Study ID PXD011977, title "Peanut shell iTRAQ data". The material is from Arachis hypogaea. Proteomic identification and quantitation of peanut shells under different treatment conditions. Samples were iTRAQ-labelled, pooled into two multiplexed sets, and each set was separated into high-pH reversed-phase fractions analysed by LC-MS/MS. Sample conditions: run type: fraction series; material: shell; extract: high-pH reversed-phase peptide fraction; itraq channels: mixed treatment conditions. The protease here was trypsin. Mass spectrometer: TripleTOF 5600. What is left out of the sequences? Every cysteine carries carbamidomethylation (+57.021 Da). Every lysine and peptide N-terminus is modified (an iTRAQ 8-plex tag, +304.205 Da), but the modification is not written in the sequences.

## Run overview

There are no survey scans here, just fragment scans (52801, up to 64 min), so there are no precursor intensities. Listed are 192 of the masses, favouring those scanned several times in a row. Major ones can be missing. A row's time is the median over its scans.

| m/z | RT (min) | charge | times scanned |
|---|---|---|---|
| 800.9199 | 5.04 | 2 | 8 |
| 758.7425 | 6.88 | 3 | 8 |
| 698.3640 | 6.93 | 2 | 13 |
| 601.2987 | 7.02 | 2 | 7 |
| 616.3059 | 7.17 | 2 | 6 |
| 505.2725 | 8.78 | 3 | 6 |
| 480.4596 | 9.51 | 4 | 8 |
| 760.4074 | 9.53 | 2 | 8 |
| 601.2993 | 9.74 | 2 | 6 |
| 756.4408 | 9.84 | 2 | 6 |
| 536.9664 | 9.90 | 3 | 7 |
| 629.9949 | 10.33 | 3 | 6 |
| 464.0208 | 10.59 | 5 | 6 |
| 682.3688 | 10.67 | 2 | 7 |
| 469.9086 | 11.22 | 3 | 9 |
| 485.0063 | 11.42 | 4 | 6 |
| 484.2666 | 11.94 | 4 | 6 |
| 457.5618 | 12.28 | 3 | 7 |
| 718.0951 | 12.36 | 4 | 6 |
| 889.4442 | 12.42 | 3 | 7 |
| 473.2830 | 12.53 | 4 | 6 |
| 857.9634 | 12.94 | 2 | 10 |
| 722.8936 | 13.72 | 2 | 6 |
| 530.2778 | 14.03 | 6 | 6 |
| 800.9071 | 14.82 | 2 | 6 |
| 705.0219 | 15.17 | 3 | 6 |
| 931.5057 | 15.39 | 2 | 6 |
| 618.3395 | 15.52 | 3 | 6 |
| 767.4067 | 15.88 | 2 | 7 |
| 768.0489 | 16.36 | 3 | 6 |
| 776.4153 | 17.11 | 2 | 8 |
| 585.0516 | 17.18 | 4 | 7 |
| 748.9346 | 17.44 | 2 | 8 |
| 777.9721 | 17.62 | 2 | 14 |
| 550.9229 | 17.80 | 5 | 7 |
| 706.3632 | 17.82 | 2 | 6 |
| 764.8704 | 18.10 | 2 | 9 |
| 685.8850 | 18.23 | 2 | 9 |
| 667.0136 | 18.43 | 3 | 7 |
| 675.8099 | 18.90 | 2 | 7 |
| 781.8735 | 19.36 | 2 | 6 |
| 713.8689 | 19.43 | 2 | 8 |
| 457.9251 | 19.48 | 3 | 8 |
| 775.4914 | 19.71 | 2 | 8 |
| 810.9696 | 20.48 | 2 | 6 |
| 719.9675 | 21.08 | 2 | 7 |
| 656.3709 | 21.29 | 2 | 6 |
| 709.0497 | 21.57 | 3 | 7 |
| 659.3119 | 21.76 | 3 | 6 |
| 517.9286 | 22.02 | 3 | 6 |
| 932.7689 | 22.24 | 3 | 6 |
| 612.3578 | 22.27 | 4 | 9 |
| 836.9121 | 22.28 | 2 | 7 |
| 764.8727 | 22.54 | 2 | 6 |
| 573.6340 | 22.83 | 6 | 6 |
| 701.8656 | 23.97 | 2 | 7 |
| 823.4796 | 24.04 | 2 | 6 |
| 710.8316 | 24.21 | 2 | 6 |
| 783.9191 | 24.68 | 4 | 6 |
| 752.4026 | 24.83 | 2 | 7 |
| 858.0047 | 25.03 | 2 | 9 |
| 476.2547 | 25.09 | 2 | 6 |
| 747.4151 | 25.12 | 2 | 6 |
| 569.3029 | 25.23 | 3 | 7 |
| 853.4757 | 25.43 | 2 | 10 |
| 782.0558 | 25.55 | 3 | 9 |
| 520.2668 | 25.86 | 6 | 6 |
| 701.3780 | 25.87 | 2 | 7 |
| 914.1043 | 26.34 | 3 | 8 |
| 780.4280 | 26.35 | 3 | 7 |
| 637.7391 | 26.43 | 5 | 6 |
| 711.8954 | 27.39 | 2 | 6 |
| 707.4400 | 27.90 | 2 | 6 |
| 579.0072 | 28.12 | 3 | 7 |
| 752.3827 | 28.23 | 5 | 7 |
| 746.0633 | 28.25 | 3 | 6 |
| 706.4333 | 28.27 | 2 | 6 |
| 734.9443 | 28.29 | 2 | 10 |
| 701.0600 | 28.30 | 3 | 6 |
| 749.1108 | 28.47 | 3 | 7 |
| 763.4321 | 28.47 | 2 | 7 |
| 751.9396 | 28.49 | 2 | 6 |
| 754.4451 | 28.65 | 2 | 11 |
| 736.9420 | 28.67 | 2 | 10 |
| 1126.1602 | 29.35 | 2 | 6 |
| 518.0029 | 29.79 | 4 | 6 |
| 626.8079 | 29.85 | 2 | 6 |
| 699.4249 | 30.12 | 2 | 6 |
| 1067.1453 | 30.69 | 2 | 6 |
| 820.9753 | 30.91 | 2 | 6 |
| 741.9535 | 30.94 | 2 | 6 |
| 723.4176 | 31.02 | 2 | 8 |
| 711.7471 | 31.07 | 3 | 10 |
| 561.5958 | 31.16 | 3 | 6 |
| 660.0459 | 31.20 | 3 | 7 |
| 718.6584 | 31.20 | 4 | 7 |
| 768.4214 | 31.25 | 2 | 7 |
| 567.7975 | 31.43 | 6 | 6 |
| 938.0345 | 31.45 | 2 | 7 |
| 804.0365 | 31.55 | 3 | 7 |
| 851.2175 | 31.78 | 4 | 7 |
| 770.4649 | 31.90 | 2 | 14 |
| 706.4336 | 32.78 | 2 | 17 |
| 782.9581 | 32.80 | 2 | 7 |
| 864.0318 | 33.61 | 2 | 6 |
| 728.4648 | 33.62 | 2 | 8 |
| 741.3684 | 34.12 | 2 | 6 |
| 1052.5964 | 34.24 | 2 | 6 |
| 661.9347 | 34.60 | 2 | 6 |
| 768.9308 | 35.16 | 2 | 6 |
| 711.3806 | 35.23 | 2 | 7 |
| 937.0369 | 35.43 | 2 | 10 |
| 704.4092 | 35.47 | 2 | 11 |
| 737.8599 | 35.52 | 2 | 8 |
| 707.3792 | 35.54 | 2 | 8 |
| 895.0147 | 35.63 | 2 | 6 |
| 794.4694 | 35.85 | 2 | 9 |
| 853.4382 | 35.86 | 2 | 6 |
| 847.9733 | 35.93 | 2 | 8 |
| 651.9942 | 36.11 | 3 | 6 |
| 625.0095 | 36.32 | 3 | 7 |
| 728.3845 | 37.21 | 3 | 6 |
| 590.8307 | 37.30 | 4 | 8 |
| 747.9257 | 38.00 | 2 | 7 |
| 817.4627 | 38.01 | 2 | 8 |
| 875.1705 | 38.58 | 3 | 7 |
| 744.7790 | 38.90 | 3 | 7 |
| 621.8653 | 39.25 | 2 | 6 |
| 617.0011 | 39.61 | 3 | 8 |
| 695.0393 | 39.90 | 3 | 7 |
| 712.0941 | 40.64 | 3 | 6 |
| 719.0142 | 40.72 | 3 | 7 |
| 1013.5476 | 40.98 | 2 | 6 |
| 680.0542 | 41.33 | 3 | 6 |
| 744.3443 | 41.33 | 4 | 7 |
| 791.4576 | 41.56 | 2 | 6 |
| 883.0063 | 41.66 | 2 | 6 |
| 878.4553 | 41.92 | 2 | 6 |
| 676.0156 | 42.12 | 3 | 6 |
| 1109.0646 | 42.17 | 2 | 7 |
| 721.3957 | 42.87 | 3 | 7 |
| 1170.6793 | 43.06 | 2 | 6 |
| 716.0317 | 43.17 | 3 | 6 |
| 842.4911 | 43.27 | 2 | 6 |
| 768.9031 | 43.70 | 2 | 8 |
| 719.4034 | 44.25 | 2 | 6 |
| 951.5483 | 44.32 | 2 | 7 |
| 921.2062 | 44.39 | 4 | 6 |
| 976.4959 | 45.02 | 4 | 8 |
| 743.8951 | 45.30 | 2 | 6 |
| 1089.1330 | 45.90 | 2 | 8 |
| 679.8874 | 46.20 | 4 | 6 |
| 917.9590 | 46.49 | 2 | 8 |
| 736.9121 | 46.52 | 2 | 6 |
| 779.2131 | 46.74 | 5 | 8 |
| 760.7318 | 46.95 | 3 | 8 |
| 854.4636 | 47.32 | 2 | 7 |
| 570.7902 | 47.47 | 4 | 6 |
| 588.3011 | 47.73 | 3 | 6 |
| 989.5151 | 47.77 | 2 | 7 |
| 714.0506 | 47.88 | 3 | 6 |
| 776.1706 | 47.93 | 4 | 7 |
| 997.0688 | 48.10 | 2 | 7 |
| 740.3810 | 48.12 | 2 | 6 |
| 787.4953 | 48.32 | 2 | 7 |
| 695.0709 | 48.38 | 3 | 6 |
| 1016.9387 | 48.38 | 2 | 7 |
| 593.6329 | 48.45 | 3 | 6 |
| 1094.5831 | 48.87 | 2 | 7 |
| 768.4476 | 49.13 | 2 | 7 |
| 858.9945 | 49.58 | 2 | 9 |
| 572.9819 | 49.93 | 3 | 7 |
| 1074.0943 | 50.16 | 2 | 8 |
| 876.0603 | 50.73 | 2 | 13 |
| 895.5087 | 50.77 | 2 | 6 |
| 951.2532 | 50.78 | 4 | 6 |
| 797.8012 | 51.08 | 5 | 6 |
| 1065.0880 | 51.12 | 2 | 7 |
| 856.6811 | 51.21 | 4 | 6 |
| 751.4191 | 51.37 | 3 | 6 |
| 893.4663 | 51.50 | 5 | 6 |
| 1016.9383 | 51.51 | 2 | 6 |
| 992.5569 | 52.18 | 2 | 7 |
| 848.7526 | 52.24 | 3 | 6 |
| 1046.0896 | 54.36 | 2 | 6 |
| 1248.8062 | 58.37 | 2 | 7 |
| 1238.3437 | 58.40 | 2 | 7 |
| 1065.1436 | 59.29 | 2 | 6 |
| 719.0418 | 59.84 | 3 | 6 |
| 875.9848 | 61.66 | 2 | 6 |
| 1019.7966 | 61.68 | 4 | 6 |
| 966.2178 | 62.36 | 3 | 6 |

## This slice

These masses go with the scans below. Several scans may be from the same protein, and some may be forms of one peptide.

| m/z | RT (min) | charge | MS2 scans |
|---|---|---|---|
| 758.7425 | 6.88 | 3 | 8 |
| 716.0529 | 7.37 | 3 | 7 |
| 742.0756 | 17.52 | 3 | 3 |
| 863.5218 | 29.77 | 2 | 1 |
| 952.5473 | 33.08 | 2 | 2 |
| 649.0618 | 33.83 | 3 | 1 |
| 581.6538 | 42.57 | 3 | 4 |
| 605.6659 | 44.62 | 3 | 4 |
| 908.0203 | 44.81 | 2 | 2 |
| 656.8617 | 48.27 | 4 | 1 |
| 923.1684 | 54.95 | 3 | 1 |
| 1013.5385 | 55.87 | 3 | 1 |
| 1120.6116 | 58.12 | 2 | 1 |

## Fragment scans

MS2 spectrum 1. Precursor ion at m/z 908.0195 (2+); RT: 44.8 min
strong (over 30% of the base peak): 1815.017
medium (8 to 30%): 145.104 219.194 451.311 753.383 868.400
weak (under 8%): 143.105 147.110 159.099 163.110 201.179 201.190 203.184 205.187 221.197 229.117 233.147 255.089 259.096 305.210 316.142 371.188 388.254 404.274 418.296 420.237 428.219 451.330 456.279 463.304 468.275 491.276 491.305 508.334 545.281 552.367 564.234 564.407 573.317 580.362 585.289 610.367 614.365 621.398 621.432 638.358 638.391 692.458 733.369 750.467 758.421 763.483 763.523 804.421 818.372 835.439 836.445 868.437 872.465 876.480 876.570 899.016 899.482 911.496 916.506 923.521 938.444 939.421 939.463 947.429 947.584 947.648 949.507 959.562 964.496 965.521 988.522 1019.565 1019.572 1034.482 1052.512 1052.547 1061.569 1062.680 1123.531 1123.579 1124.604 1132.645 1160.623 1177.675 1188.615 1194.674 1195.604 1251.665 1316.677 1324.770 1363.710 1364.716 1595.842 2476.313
Top hit: WFDDALAAGLK
Probability correct: 0.99
Assigned peaks: intact tag = 305.21, y1 = 451.31, a1 = 463.30, y2 = 564.41, a2 = 610.37, y3 = 621.43, b2 = 638.36, y4 = 692.46, b3 = 753.38, y5 = 763.48, b4 = 868.40, y6 = 876.57, prec-H2O++ = 899.02, b5 = 939.46, b6 = 1052.55, b7 = 1123.58, y9 = 1177.68, b10 = 1364.72, prec = 1815.02

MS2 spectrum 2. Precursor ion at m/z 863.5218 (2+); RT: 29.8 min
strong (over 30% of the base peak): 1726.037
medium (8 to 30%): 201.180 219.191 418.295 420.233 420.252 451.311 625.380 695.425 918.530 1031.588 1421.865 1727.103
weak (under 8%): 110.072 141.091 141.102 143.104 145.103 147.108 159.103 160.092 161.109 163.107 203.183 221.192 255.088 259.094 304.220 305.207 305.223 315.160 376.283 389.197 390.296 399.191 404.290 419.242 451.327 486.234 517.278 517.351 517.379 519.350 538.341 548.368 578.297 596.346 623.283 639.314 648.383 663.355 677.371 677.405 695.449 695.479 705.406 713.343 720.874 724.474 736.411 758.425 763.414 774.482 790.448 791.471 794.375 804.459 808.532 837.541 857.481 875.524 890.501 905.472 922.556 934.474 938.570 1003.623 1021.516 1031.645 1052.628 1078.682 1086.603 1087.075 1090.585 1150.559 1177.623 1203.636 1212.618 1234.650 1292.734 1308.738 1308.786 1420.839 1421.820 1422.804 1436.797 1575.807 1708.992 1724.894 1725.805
Top hit: ITEGVNLPFK
Probability correct: 0.99
Assigned peaks: a1 = 390.30, b1 = 418.30, y1 = 451.31, b2 = 519.35, b3 = 648.38, y3 = 695.45, b4 = 705.41, b5 = 804.46, y4 = 808.53, b6 = 918.53, y5 = 922.56, b7 = 1031.59, y9 = 1308.74, prec = 1726.04

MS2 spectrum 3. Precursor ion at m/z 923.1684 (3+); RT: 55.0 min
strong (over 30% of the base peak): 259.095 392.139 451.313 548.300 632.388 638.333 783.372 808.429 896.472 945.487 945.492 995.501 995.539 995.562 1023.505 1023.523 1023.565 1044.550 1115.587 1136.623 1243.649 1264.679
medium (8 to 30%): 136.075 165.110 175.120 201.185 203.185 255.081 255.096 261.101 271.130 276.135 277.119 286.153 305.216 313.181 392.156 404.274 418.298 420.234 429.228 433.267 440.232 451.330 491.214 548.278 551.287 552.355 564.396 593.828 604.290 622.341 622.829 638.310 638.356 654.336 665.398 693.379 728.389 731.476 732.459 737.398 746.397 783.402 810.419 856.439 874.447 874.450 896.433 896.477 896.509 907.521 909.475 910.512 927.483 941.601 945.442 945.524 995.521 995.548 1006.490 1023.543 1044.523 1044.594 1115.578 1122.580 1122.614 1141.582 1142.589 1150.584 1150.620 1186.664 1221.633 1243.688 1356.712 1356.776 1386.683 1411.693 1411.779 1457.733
Top hit: QDPTQAVAAGIFQINTAVSTFQR
Probability correct: 0.99
Assigned peaks: y1 = 175.12, y2-NH3 = 286.15, b1 = 433.27, b2 = 548.30, y4 = 551.29, y5 = 638.33, b4-H2O = 728.39, y6 = 737.40, b4 = 746.40, y7 = 808.43, b5-H2O = 856.44, b5 = 874.45, y8 = 909.48, b6-H2O = 927.48, b6 = 945.49, y9-NH3 = 1006.49, y9 = 1023.52, b7 = 1044.55, b8 = 1115.59, y10 = 1136.62, b10 = 1243.65, y11 = 1264.68

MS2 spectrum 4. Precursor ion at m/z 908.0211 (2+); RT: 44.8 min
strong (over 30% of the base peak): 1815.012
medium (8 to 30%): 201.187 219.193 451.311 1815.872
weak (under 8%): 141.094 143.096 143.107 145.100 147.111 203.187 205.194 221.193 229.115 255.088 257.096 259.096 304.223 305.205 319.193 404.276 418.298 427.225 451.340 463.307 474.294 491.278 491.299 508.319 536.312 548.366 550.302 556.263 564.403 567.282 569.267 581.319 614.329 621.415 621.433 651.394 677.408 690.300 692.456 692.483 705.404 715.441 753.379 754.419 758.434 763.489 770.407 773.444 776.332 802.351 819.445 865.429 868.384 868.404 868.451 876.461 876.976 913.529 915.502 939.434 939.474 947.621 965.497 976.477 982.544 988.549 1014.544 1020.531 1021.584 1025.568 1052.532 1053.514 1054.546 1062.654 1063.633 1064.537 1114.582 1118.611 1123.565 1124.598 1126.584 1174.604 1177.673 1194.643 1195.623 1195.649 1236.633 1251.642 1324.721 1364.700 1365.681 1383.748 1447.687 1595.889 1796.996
Same precursor as scan 1 and at about the same time. Recurring here: that scan's b7, b10, y1, y2, y3, y4, y5 and y9.
Top hit: WFDDALAAGLK
Probability correct: 0.99
Assigned peaks: y1 = 451.31, b1 = 491.30, y2 = 564.40, y3 = 621.43, y4 = 692.46, b3 = 753.38, y5 = 763.49, b4 = 868.40, b5 = 939.43, y7 = 947.62, b6 = 1052.53, y8 = 1062.65, b7 = 1123.57, y9 = 1177.67, b9 = 1251.64, y10 = 1324.72, b10 = 1364.70, prec = 1815.01

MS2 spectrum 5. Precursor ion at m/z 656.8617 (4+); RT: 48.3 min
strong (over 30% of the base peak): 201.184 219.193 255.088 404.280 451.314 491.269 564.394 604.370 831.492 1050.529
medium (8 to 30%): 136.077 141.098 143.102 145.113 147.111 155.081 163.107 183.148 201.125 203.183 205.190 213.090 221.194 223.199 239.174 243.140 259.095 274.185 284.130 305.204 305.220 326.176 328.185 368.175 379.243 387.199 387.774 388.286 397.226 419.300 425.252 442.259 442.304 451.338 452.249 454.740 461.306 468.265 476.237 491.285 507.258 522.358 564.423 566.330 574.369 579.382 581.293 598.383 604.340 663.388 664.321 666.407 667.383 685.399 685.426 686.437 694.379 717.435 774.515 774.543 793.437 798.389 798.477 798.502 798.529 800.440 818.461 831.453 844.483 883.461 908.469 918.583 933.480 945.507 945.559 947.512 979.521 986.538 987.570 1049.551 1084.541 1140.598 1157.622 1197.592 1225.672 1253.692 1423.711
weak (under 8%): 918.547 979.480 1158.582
Top hit: ADLINNPDLVATDAVISFK
Probability correct: 0.99
Assigned peaks: int(DLV) = 328.19, y1 = 451.31, b2 = 491.27, y2 = 598.38, b3 = 604.37, y3 = 685.43, b4 = 717.44, y4 = 798.50, b5 = 831.49, y15-H2O++ = 945.51, b8-NH3 = 1140.60, b8 = 1157.62, b9-NH3 = 1253.69
Apparently also in the isolation window: M[Oxidation]ELVDAAFPLLK (3+, m/z 657.71): b2 = 581.29, b3 = 694.38, y4 = 774.54, b4 = 793.44, b5 = 908.47

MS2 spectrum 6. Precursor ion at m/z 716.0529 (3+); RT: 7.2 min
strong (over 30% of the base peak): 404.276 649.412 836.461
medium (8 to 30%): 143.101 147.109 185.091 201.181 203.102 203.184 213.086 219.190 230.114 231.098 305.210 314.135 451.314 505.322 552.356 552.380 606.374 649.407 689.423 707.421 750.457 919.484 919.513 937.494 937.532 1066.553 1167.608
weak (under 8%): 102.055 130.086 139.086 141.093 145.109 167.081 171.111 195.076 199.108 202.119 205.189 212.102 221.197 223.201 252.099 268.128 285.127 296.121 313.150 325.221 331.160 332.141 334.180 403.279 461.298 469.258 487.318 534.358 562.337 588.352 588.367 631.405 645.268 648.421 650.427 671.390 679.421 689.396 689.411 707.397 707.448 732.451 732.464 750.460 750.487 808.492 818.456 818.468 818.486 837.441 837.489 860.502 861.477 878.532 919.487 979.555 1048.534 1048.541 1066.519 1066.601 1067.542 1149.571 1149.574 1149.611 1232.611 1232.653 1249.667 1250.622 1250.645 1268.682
Top hit: VTTTETETTQTPTK
Probability correct: 0.99
Assigned peaks: imm E = 102.06, int(TP-CO) = 171.11, int(TT-H2O) = 185.09, int(TP) = 199.11, int(TQ-CO) = 202.12, int(TT) = 203.10, int(TQ-H2O) = 212.10, int(TE-H2O) = 213.09, int(TQ) = 230.11, int(TE) = 231.10, intact tag = 305.21, int(TTQ-H2O) = 313.15, int(TTE-H2O) = 314.14, int(TTQ) = 331.16, int(TTE) = 332.14, b1 = 404.28, y1 = 451.31, b2-H2O = 487.32, b2 = 505.32, y2-H2O = 534.36, y2 = 552.36, b3-H2O = 588.37, b3 = 606.37, y3-H2O = 631.41, y3 = 649.41, a4 = 679.42, b4-H2O = 689.41, b4 = 707.42, y4-H2O = 732.45, y4 = 750.46, b5-H2O = 818.46, b5 = 836.46, y5-H2O = 860.50, y5-NH3 = 861.48, y5 = 878.53, b6-H2O = 919.51, b6 = 937.53, y6 = 979.56, b7-H2O = 1048.54, b7 = 1066.55, b8-H2O = 1149.61, b8 = 1167.61, b9-H2O = 1250.65

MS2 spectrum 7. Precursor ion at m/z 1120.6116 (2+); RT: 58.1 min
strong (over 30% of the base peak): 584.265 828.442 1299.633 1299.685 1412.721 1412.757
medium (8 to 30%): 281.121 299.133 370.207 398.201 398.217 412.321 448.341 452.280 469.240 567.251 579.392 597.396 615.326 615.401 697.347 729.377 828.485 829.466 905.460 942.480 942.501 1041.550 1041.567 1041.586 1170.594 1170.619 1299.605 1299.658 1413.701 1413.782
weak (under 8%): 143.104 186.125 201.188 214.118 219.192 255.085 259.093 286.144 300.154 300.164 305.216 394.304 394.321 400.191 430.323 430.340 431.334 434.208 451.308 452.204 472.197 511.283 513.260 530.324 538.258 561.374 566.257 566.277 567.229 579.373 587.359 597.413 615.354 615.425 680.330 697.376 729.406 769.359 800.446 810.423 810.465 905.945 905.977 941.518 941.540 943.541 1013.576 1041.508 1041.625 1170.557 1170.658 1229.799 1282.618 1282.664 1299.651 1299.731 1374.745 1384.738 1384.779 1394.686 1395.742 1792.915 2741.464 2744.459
Top hit: FYNVNVEELPSNVADLL
Probability correct: 0.99
Assigned peaks: int(PSN) = 299.13, int(ADL) = 300.15, int(PSNV) = 398.20, b1 = 452.28, int(PSNVA) = 469.24, y5 = 530.32, int(PSNVAD) = 584.27, a2 = 587.36, b2 = 615.35, b3 = 729.38, y8-H2O = 810.42, b4 = 828.44, y9 = 941.54, b5 = 942.50, a6 = 1013.58, b6 = 1041.57, b7 = 1170.62, b8-NH3 = 1282.62, b8 = 1299.65, a9 = 1384.74, b9 = 1412.72, b13-NH3 = 1792.92

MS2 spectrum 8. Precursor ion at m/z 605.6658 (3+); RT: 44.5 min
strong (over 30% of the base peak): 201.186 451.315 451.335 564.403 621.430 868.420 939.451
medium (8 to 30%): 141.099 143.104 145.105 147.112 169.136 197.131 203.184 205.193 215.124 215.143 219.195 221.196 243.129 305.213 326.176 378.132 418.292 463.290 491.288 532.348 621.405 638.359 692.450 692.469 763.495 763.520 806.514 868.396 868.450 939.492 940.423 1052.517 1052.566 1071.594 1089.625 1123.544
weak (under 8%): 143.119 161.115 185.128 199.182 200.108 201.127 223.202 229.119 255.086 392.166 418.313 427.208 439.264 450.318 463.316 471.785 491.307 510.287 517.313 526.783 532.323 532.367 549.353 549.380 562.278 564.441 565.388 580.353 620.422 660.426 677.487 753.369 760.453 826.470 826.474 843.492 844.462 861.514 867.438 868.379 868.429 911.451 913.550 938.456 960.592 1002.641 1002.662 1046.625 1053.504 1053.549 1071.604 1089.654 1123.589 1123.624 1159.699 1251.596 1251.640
Same neutral mass as scan 1, in a different charge state and at about the same time. The peaks in common include that scan's b4, b5, b7, y1, y2, y3, y4 and y5.
Top hit: WFDDALAAGLK
Probability correct: 0.99
Assigned peaks: intact tag = 305.21, int(FDD) = 378.13, y1 = 451.32, a1 = 463.29, b1 = 491.29, y2 = 564.40, y3 = 621.43, b2 = 638.36, y4 = 692.47, y5 = 763.50, b4 = 868.42, a5 = 911.45, b5 = 939.45, b6 = 1052.52, b7 = 1123.59, b9 = 1251.64

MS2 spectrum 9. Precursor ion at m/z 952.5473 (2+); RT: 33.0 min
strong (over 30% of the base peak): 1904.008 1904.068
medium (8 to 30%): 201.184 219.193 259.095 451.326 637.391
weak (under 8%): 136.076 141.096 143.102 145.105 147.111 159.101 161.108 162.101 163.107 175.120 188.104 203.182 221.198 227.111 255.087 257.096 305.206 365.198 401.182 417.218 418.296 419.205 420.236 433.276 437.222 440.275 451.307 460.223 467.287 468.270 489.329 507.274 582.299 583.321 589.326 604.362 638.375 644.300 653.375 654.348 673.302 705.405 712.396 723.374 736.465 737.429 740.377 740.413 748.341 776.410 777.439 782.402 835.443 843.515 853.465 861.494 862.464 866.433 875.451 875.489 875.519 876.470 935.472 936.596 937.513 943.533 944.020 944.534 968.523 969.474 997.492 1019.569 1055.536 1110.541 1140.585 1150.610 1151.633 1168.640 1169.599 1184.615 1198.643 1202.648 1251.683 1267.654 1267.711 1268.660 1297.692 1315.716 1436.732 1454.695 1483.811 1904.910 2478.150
Top hit: YNASIDSLVWK
Probability correct: 0.90
Assigned peaks: imm Y = 136.08, a1 = 440.28, y1 = 451.33, b1 = 468.27, y2 = 637.39, y9-NH3++ = 653.38, b4-NH3 = 723.37, y3 = 736.47, b4 = 740.38, b5 = 853.47, y5 = 936.60, prec-H2O++ = 943.53, prec-NH3++ = 944.02, b7 = 1055.54, b8-H2O = 1150.61, b10-NH3 = 1436.73, prec = 1904.07

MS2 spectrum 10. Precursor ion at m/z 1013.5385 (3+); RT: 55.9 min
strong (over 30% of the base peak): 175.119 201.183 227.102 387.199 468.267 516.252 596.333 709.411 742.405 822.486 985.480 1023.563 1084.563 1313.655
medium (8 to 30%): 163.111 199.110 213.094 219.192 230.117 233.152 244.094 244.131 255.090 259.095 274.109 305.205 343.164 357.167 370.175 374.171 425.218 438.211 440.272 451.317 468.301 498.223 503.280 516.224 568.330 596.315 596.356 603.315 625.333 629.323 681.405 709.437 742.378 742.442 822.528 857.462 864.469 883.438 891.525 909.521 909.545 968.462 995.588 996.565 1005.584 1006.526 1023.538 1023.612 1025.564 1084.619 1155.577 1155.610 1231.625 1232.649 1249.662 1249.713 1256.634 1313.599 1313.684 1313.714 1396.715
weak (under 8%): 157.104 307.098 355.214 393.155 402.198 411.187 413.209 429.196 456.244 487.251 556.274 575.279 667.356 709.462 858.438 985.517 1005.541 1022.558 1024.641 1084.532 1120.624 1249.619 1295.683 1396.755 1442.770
Top hit: YQILSNPEFLSEGTAVQDLLEPDR
Probability correct: 0.99
Assigned peaks: y1 = 175.12, int(PE) = 227.10, int(QD) = 244.09, y3-NH3 = 370.18, int(PEF) = 374.17, y3 = 387.20, int(VQDL) = 456.24, b1 = 468.27, int(PEFL) = 487.25, y4-H2O = 498.22, a2 = 568.33, b2 = 596.33, y5 = 629.32, b3 = 709.41, y6 = 742.41, b4 = 822.49, b5-H2O = 891.53, b5 = 909.55, y8-NH3 = 968.46, y8 = 985.48, b6-H2O = 1005.58, b6 = 1023.56, y9 = 1084.56, b7 = 1120.62, y10 = 1155.61, b8-NH3 = 1232.65, b8 = 1249.66, y11 = 1256.63, y12-H2O = 1295.68, y12 = 1313.68, b9 = 1396.76

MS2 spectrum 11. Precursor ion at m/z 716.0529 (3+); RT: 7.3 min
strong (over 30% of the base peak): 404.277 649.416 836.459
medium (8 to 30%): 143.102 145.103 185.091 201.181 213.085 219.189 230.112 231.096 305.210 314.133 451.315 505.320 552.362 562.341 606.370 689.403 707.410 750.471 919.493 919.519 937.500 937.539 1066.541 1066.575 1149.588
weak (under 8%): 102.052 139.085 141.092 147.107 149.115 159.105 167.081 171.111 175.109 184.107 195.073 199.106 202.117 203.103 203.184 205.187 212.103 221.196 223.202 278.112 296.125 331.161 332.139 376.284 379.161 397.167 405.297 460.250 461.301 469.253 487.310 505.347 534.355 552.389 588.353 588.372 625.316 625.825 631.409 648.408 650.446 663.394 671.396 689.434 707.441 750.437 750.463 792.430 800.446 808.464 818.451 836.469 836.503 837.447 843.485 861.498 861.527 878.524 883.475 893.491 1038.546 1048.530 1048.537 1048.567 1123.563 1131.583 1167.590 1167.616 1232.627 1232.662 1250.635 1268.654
The same precursor as scan 6 and at about the same time. Shared peaks include that scan's b5, b7, b8, y1, y2, y3, y4 and y5.
Top hit: VTTTETETTQTPTK
Probability correct: 0.99
Assigned peaks: int(TP-CO) = 171.11, int(TT-H2O) = 185.09, int(TP) = 199.11, int(TQ-CO) = 202.12, int(TT) = 203.10, int(TQ-H2O) = 212.10, int(TE-H2O) = 213.09, int(TQ) = 230.11, int(TE) = 231.10, intact tag = 305.21, int(TTQ) = 331.16, a1 = 376.28, b1 = 404.28, y1 = 451.32, b2-H2O = 487.31, b2 = 505.32, y2-H2O = 534.36, y2 = 552.36, b3-H2O = 588.37, b3 = 606.37, y3-H2O = 631.41, y3 = 649.42, b4-H2O = 689.40, b4 = 707.41, y4 = 750.46, a5 = 808.46, b5-H2O = 818.45, b5 = 836.47, y5-NH3 = 861.50, y5 = 878.52, b6-H2O = 919.49, b6 = 937.50, b7-H2O = 1048.54, b7 = 1066.54, b8-H2O = 1149.59, b8 = 1167.62, b9-H2O = 1250.64, b9 = 1268.65

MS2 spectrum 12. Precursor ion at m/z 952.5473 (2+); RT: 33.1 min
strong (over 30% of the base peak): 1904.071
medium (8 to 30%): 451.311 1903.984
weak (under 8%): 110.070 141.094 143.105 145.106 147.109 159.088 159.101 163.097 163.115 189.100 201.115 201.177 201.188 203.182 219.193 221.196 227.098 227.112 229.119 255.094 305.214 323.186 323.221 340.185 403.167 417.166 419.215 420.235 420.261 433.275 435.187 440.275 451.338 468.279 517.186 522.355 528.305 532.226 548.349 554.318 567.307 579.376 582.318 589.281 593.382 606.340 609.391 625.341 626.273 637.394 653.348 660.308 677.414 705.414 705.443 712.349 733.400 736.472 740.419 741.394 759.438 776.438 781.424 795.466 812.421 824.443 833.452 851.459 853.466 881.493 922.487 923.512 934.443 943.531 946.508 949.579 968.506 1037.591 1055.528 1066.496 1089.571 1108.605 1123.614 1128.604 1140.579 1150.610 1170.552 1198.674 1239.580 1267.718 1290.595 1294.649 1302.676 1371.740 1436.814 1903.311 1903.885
Same precursor as scan 9 and at about the same time. Recurring here: that scan's b1, b5, b7, y2 and y3.
Top hit: YNASIDSLVWK
Probability correct: 0.99
Assigned peaks: intact tag = 305.21, a1 = 440.28, y1 = 451.31, b1 = 468.28, a2 = 554.32, b2 = 582.32, y2 = 637.39, b3 = 653.35, y3 = 736.47, b5 = 853.47, prec-H2O++ = 943.53, b6 = 968.51, b7 = 1055.53, b8-H2O = 1150.61, y10 = 1436.81, prec = 1904.07

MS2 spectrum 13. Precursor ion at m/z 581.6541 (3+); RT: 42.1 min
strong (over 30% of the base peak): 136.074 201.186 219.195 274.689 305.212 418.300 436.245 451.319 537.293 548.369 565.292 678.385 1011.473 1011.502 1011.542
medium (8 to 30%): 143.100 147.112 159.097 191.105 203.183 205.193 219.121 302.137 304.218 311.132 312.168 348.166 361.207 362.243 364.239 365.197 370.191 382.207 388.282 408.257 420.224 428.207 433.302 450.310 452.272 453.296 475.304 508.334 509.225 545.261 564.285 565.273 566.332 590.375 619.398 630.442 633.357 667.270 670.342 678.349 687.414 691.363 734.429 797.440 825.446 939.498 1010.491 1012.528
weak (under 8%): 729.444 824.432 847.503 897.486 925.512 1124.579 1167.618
Top hit: MELFADIAPK
Probability correct: 0.99
Assigned peaks: y2++ = 274.69, intact tag = 305.21, a1 = 408.26, y1-H2O = 433.30, b1 = 436.25, y1 = 451.32, a2 = 537.29, y2 = 548.37, b2 = 565.29, y3 = 619.40, b3 = 678.39, b4 = 825.45, y5 = 847.50, b6 = 1011.50, b7 = 1124.58

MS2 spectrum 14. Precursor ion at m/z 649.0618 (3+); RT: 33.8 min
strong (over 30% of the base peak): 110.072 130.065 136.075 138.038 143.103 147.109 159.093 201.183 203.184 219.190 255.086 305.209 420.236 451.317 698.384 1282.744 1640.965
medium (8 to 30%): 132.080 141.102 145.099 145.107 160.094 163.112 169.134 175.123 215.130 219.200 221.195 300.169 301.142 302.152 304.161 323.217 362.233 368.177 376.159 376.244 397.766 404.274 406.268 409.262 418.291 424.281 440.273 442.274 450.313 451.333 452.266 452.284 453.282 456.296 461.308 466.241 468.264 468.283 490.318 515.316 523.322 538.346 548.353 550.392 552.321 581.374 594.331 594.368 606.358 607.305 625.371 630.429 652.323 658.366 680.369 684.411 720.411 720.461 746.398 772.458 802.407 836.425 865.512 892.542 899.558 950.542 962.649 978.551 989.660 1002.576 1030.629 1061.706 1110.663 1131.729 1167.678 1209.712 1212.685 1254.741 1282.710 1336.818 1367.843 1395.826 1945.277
Top hit: no reliable match

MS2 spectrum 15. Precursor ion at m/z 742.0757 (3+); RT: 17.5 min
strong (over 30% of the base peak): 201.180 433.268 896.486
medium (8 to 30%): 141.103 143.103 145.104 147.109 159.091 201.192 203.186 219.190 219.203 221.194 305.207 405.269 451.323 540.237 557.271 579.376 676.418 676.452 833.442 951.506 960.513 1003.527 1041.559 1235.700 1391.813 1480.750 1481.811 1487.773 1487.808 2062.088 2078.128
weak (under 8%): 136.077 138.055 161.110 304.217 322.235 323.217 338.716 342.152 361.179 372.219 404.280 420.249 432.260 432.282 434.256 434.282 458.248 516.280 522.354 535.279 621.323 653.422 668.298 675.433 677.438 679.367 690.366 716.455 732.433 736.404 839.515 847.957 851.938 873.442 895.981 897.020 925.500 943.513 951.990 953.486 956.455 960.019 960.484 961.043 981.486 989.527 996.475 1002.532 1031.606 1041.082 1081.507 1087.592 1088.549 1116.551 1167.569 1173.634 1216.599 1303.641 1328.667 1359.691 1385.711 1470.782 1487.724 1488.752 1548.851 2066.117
Top hit: QPTSDRPLWYPGAK
Probability correct: 0.99
Assigned peaks: imm Y = 136.08, imm W = 159.09, y4++ = 338.72, a1 = 405.27, y5++ = 420.25, b1 = 433.27, y1 = 451.32, y2 = 522.35, b7-NH3++ = 535.28, y3 = 579.38, y4 = 676.42, prec-NH3+++ = 736.40, b5 = 833.44, y12++ = 847.96, b12++ = 851.94, y13++ = 896.49, b6 = 989.53, y8 = 1235.70, y9 = 1391.81

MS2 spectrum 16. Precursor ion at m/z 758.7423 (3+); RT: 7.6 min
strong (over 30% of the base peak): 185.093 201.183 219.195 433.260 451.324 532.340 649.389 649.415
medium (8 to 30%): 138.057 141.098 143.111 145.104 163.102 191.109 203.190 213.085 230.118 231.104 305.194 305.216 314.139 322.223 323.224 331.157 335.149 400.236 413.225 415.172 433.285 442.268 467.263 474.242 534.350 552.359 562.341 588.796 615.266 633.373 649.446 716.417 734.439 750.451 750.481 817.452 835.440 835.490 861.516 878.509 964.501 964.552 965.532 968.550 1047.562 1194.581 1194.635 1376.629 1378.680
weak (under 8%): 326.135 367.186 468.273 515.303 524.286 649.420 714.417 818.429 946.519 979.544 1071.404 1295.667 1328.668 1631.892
Against scan 6, the neutral mass is about 128.07 Da heavier. Shared peaks include that scan's y1, y2 and y3. Moved by the same mass: scan 6's b1 to 532.34 (b2 here), b3 to 734.44 (b4 here), b4 to 835.49 (b5 here), b7 to 1194.64 (b8 here), b8 to 1295.67 (b9 here).
Top hit: QVTTTETETTQTPTK
Probability correct: 0.99
Assigned peaks: intact tag = 305.22, y1 = 451.32, b2-NH3 = 515.30, b2 = 532.34, y2-H2O = 534.35, y2 = 552.36, y3 = 649.42, b4-H2O = 716.42, b4 = 734.44, y4 = 750.48, b5 = 835.49, y5 = 878.51, b6-H2O = 946.52, b7-H2O = 1047.56, b8 = 1194.64, b9 = 1295.67, b10-H2O = 1378.68

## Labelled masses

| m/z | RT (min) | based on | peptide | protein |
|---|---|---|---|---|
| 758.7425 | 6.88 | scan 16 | QVTTTETETTQTPTK | Ferredoxin--NADP reductase, chloroplastic (A0A445EUV7) |
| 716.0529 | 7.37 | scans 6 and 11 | VTTTETETTQTPTK | Ferredoxin--NADP reductase, chloroplastic (A0A445EUV7) |
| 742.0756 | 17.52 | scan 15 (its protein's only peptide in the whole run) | QPTSDRPLWYPGAK | Chlorophyll a-b binding protein, chloroplastic (A0A445EAT1) (rests on one peptide) |
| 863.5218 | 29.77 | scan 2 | ITEGVNLPFK | MHD domain-containing protein (A0A445ESM4) |
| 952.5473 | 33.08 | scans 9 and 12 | YNASIDSLVWK | MHD domain-containing protein (A0A445ESM4) |
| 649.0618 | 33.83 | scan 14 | unknown | - |
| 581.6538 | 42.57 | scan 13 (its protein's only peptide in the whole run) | MELFADIAPK | peptidylprolyl isomerase (A0A445BZM0) (rests on one peptide) |
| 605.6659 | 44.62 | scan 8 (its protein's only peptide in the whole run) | WFDDALAAGLK | NAD(P)H-hydrate epimerase (A0A445BTK6) (rests on one peptide) |
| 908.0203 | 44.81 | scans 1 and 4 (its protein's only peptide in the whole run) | WFDDALAAGLK | NAD(P)H-hydrate epimerase (A0A445BTK6) (rests on one peptide) |
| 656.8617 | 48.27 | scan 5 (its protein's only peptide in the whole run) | ADLINNPDLVATDAVISFK | chi2;2 (rests on one peptide) |
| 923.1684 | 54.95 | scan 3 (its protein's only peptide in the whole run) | QDPTQAVAAGIFQINTAVSTFQR | t-SNARE coiled-coil homology domain-containing protein (A0A444WVR1) (rests on one peptide) |
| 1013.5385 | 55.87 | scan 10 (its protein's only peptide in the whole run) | YQILSNPEFLSEGTAVQDLLEPDR | UDP-glucose 6-dehydrogenase (A0A445AZC5) (rests on one peptide) |
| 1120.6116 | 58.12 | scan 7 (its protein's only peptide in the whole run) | FYNVNVEELPSNVADLL | RNA helicase (A0A444XDG9) (rests on one peptide) |

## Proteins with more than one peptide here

- Scans 2, 9 and 12: 2 peptides of MHD domain-containing protein (Ahy_A01g003191, A0A445ESM4). These scans cover residues 284-293 and 349-359 of its 359 residues.
- Scans 6, 11 and 16: 2 peptides of Ferredoxin--NADP reductase, chloroplastic (Ahy_A01g003976, A0A445EUV7). These scans cover residues 50-64 of its 363 residues.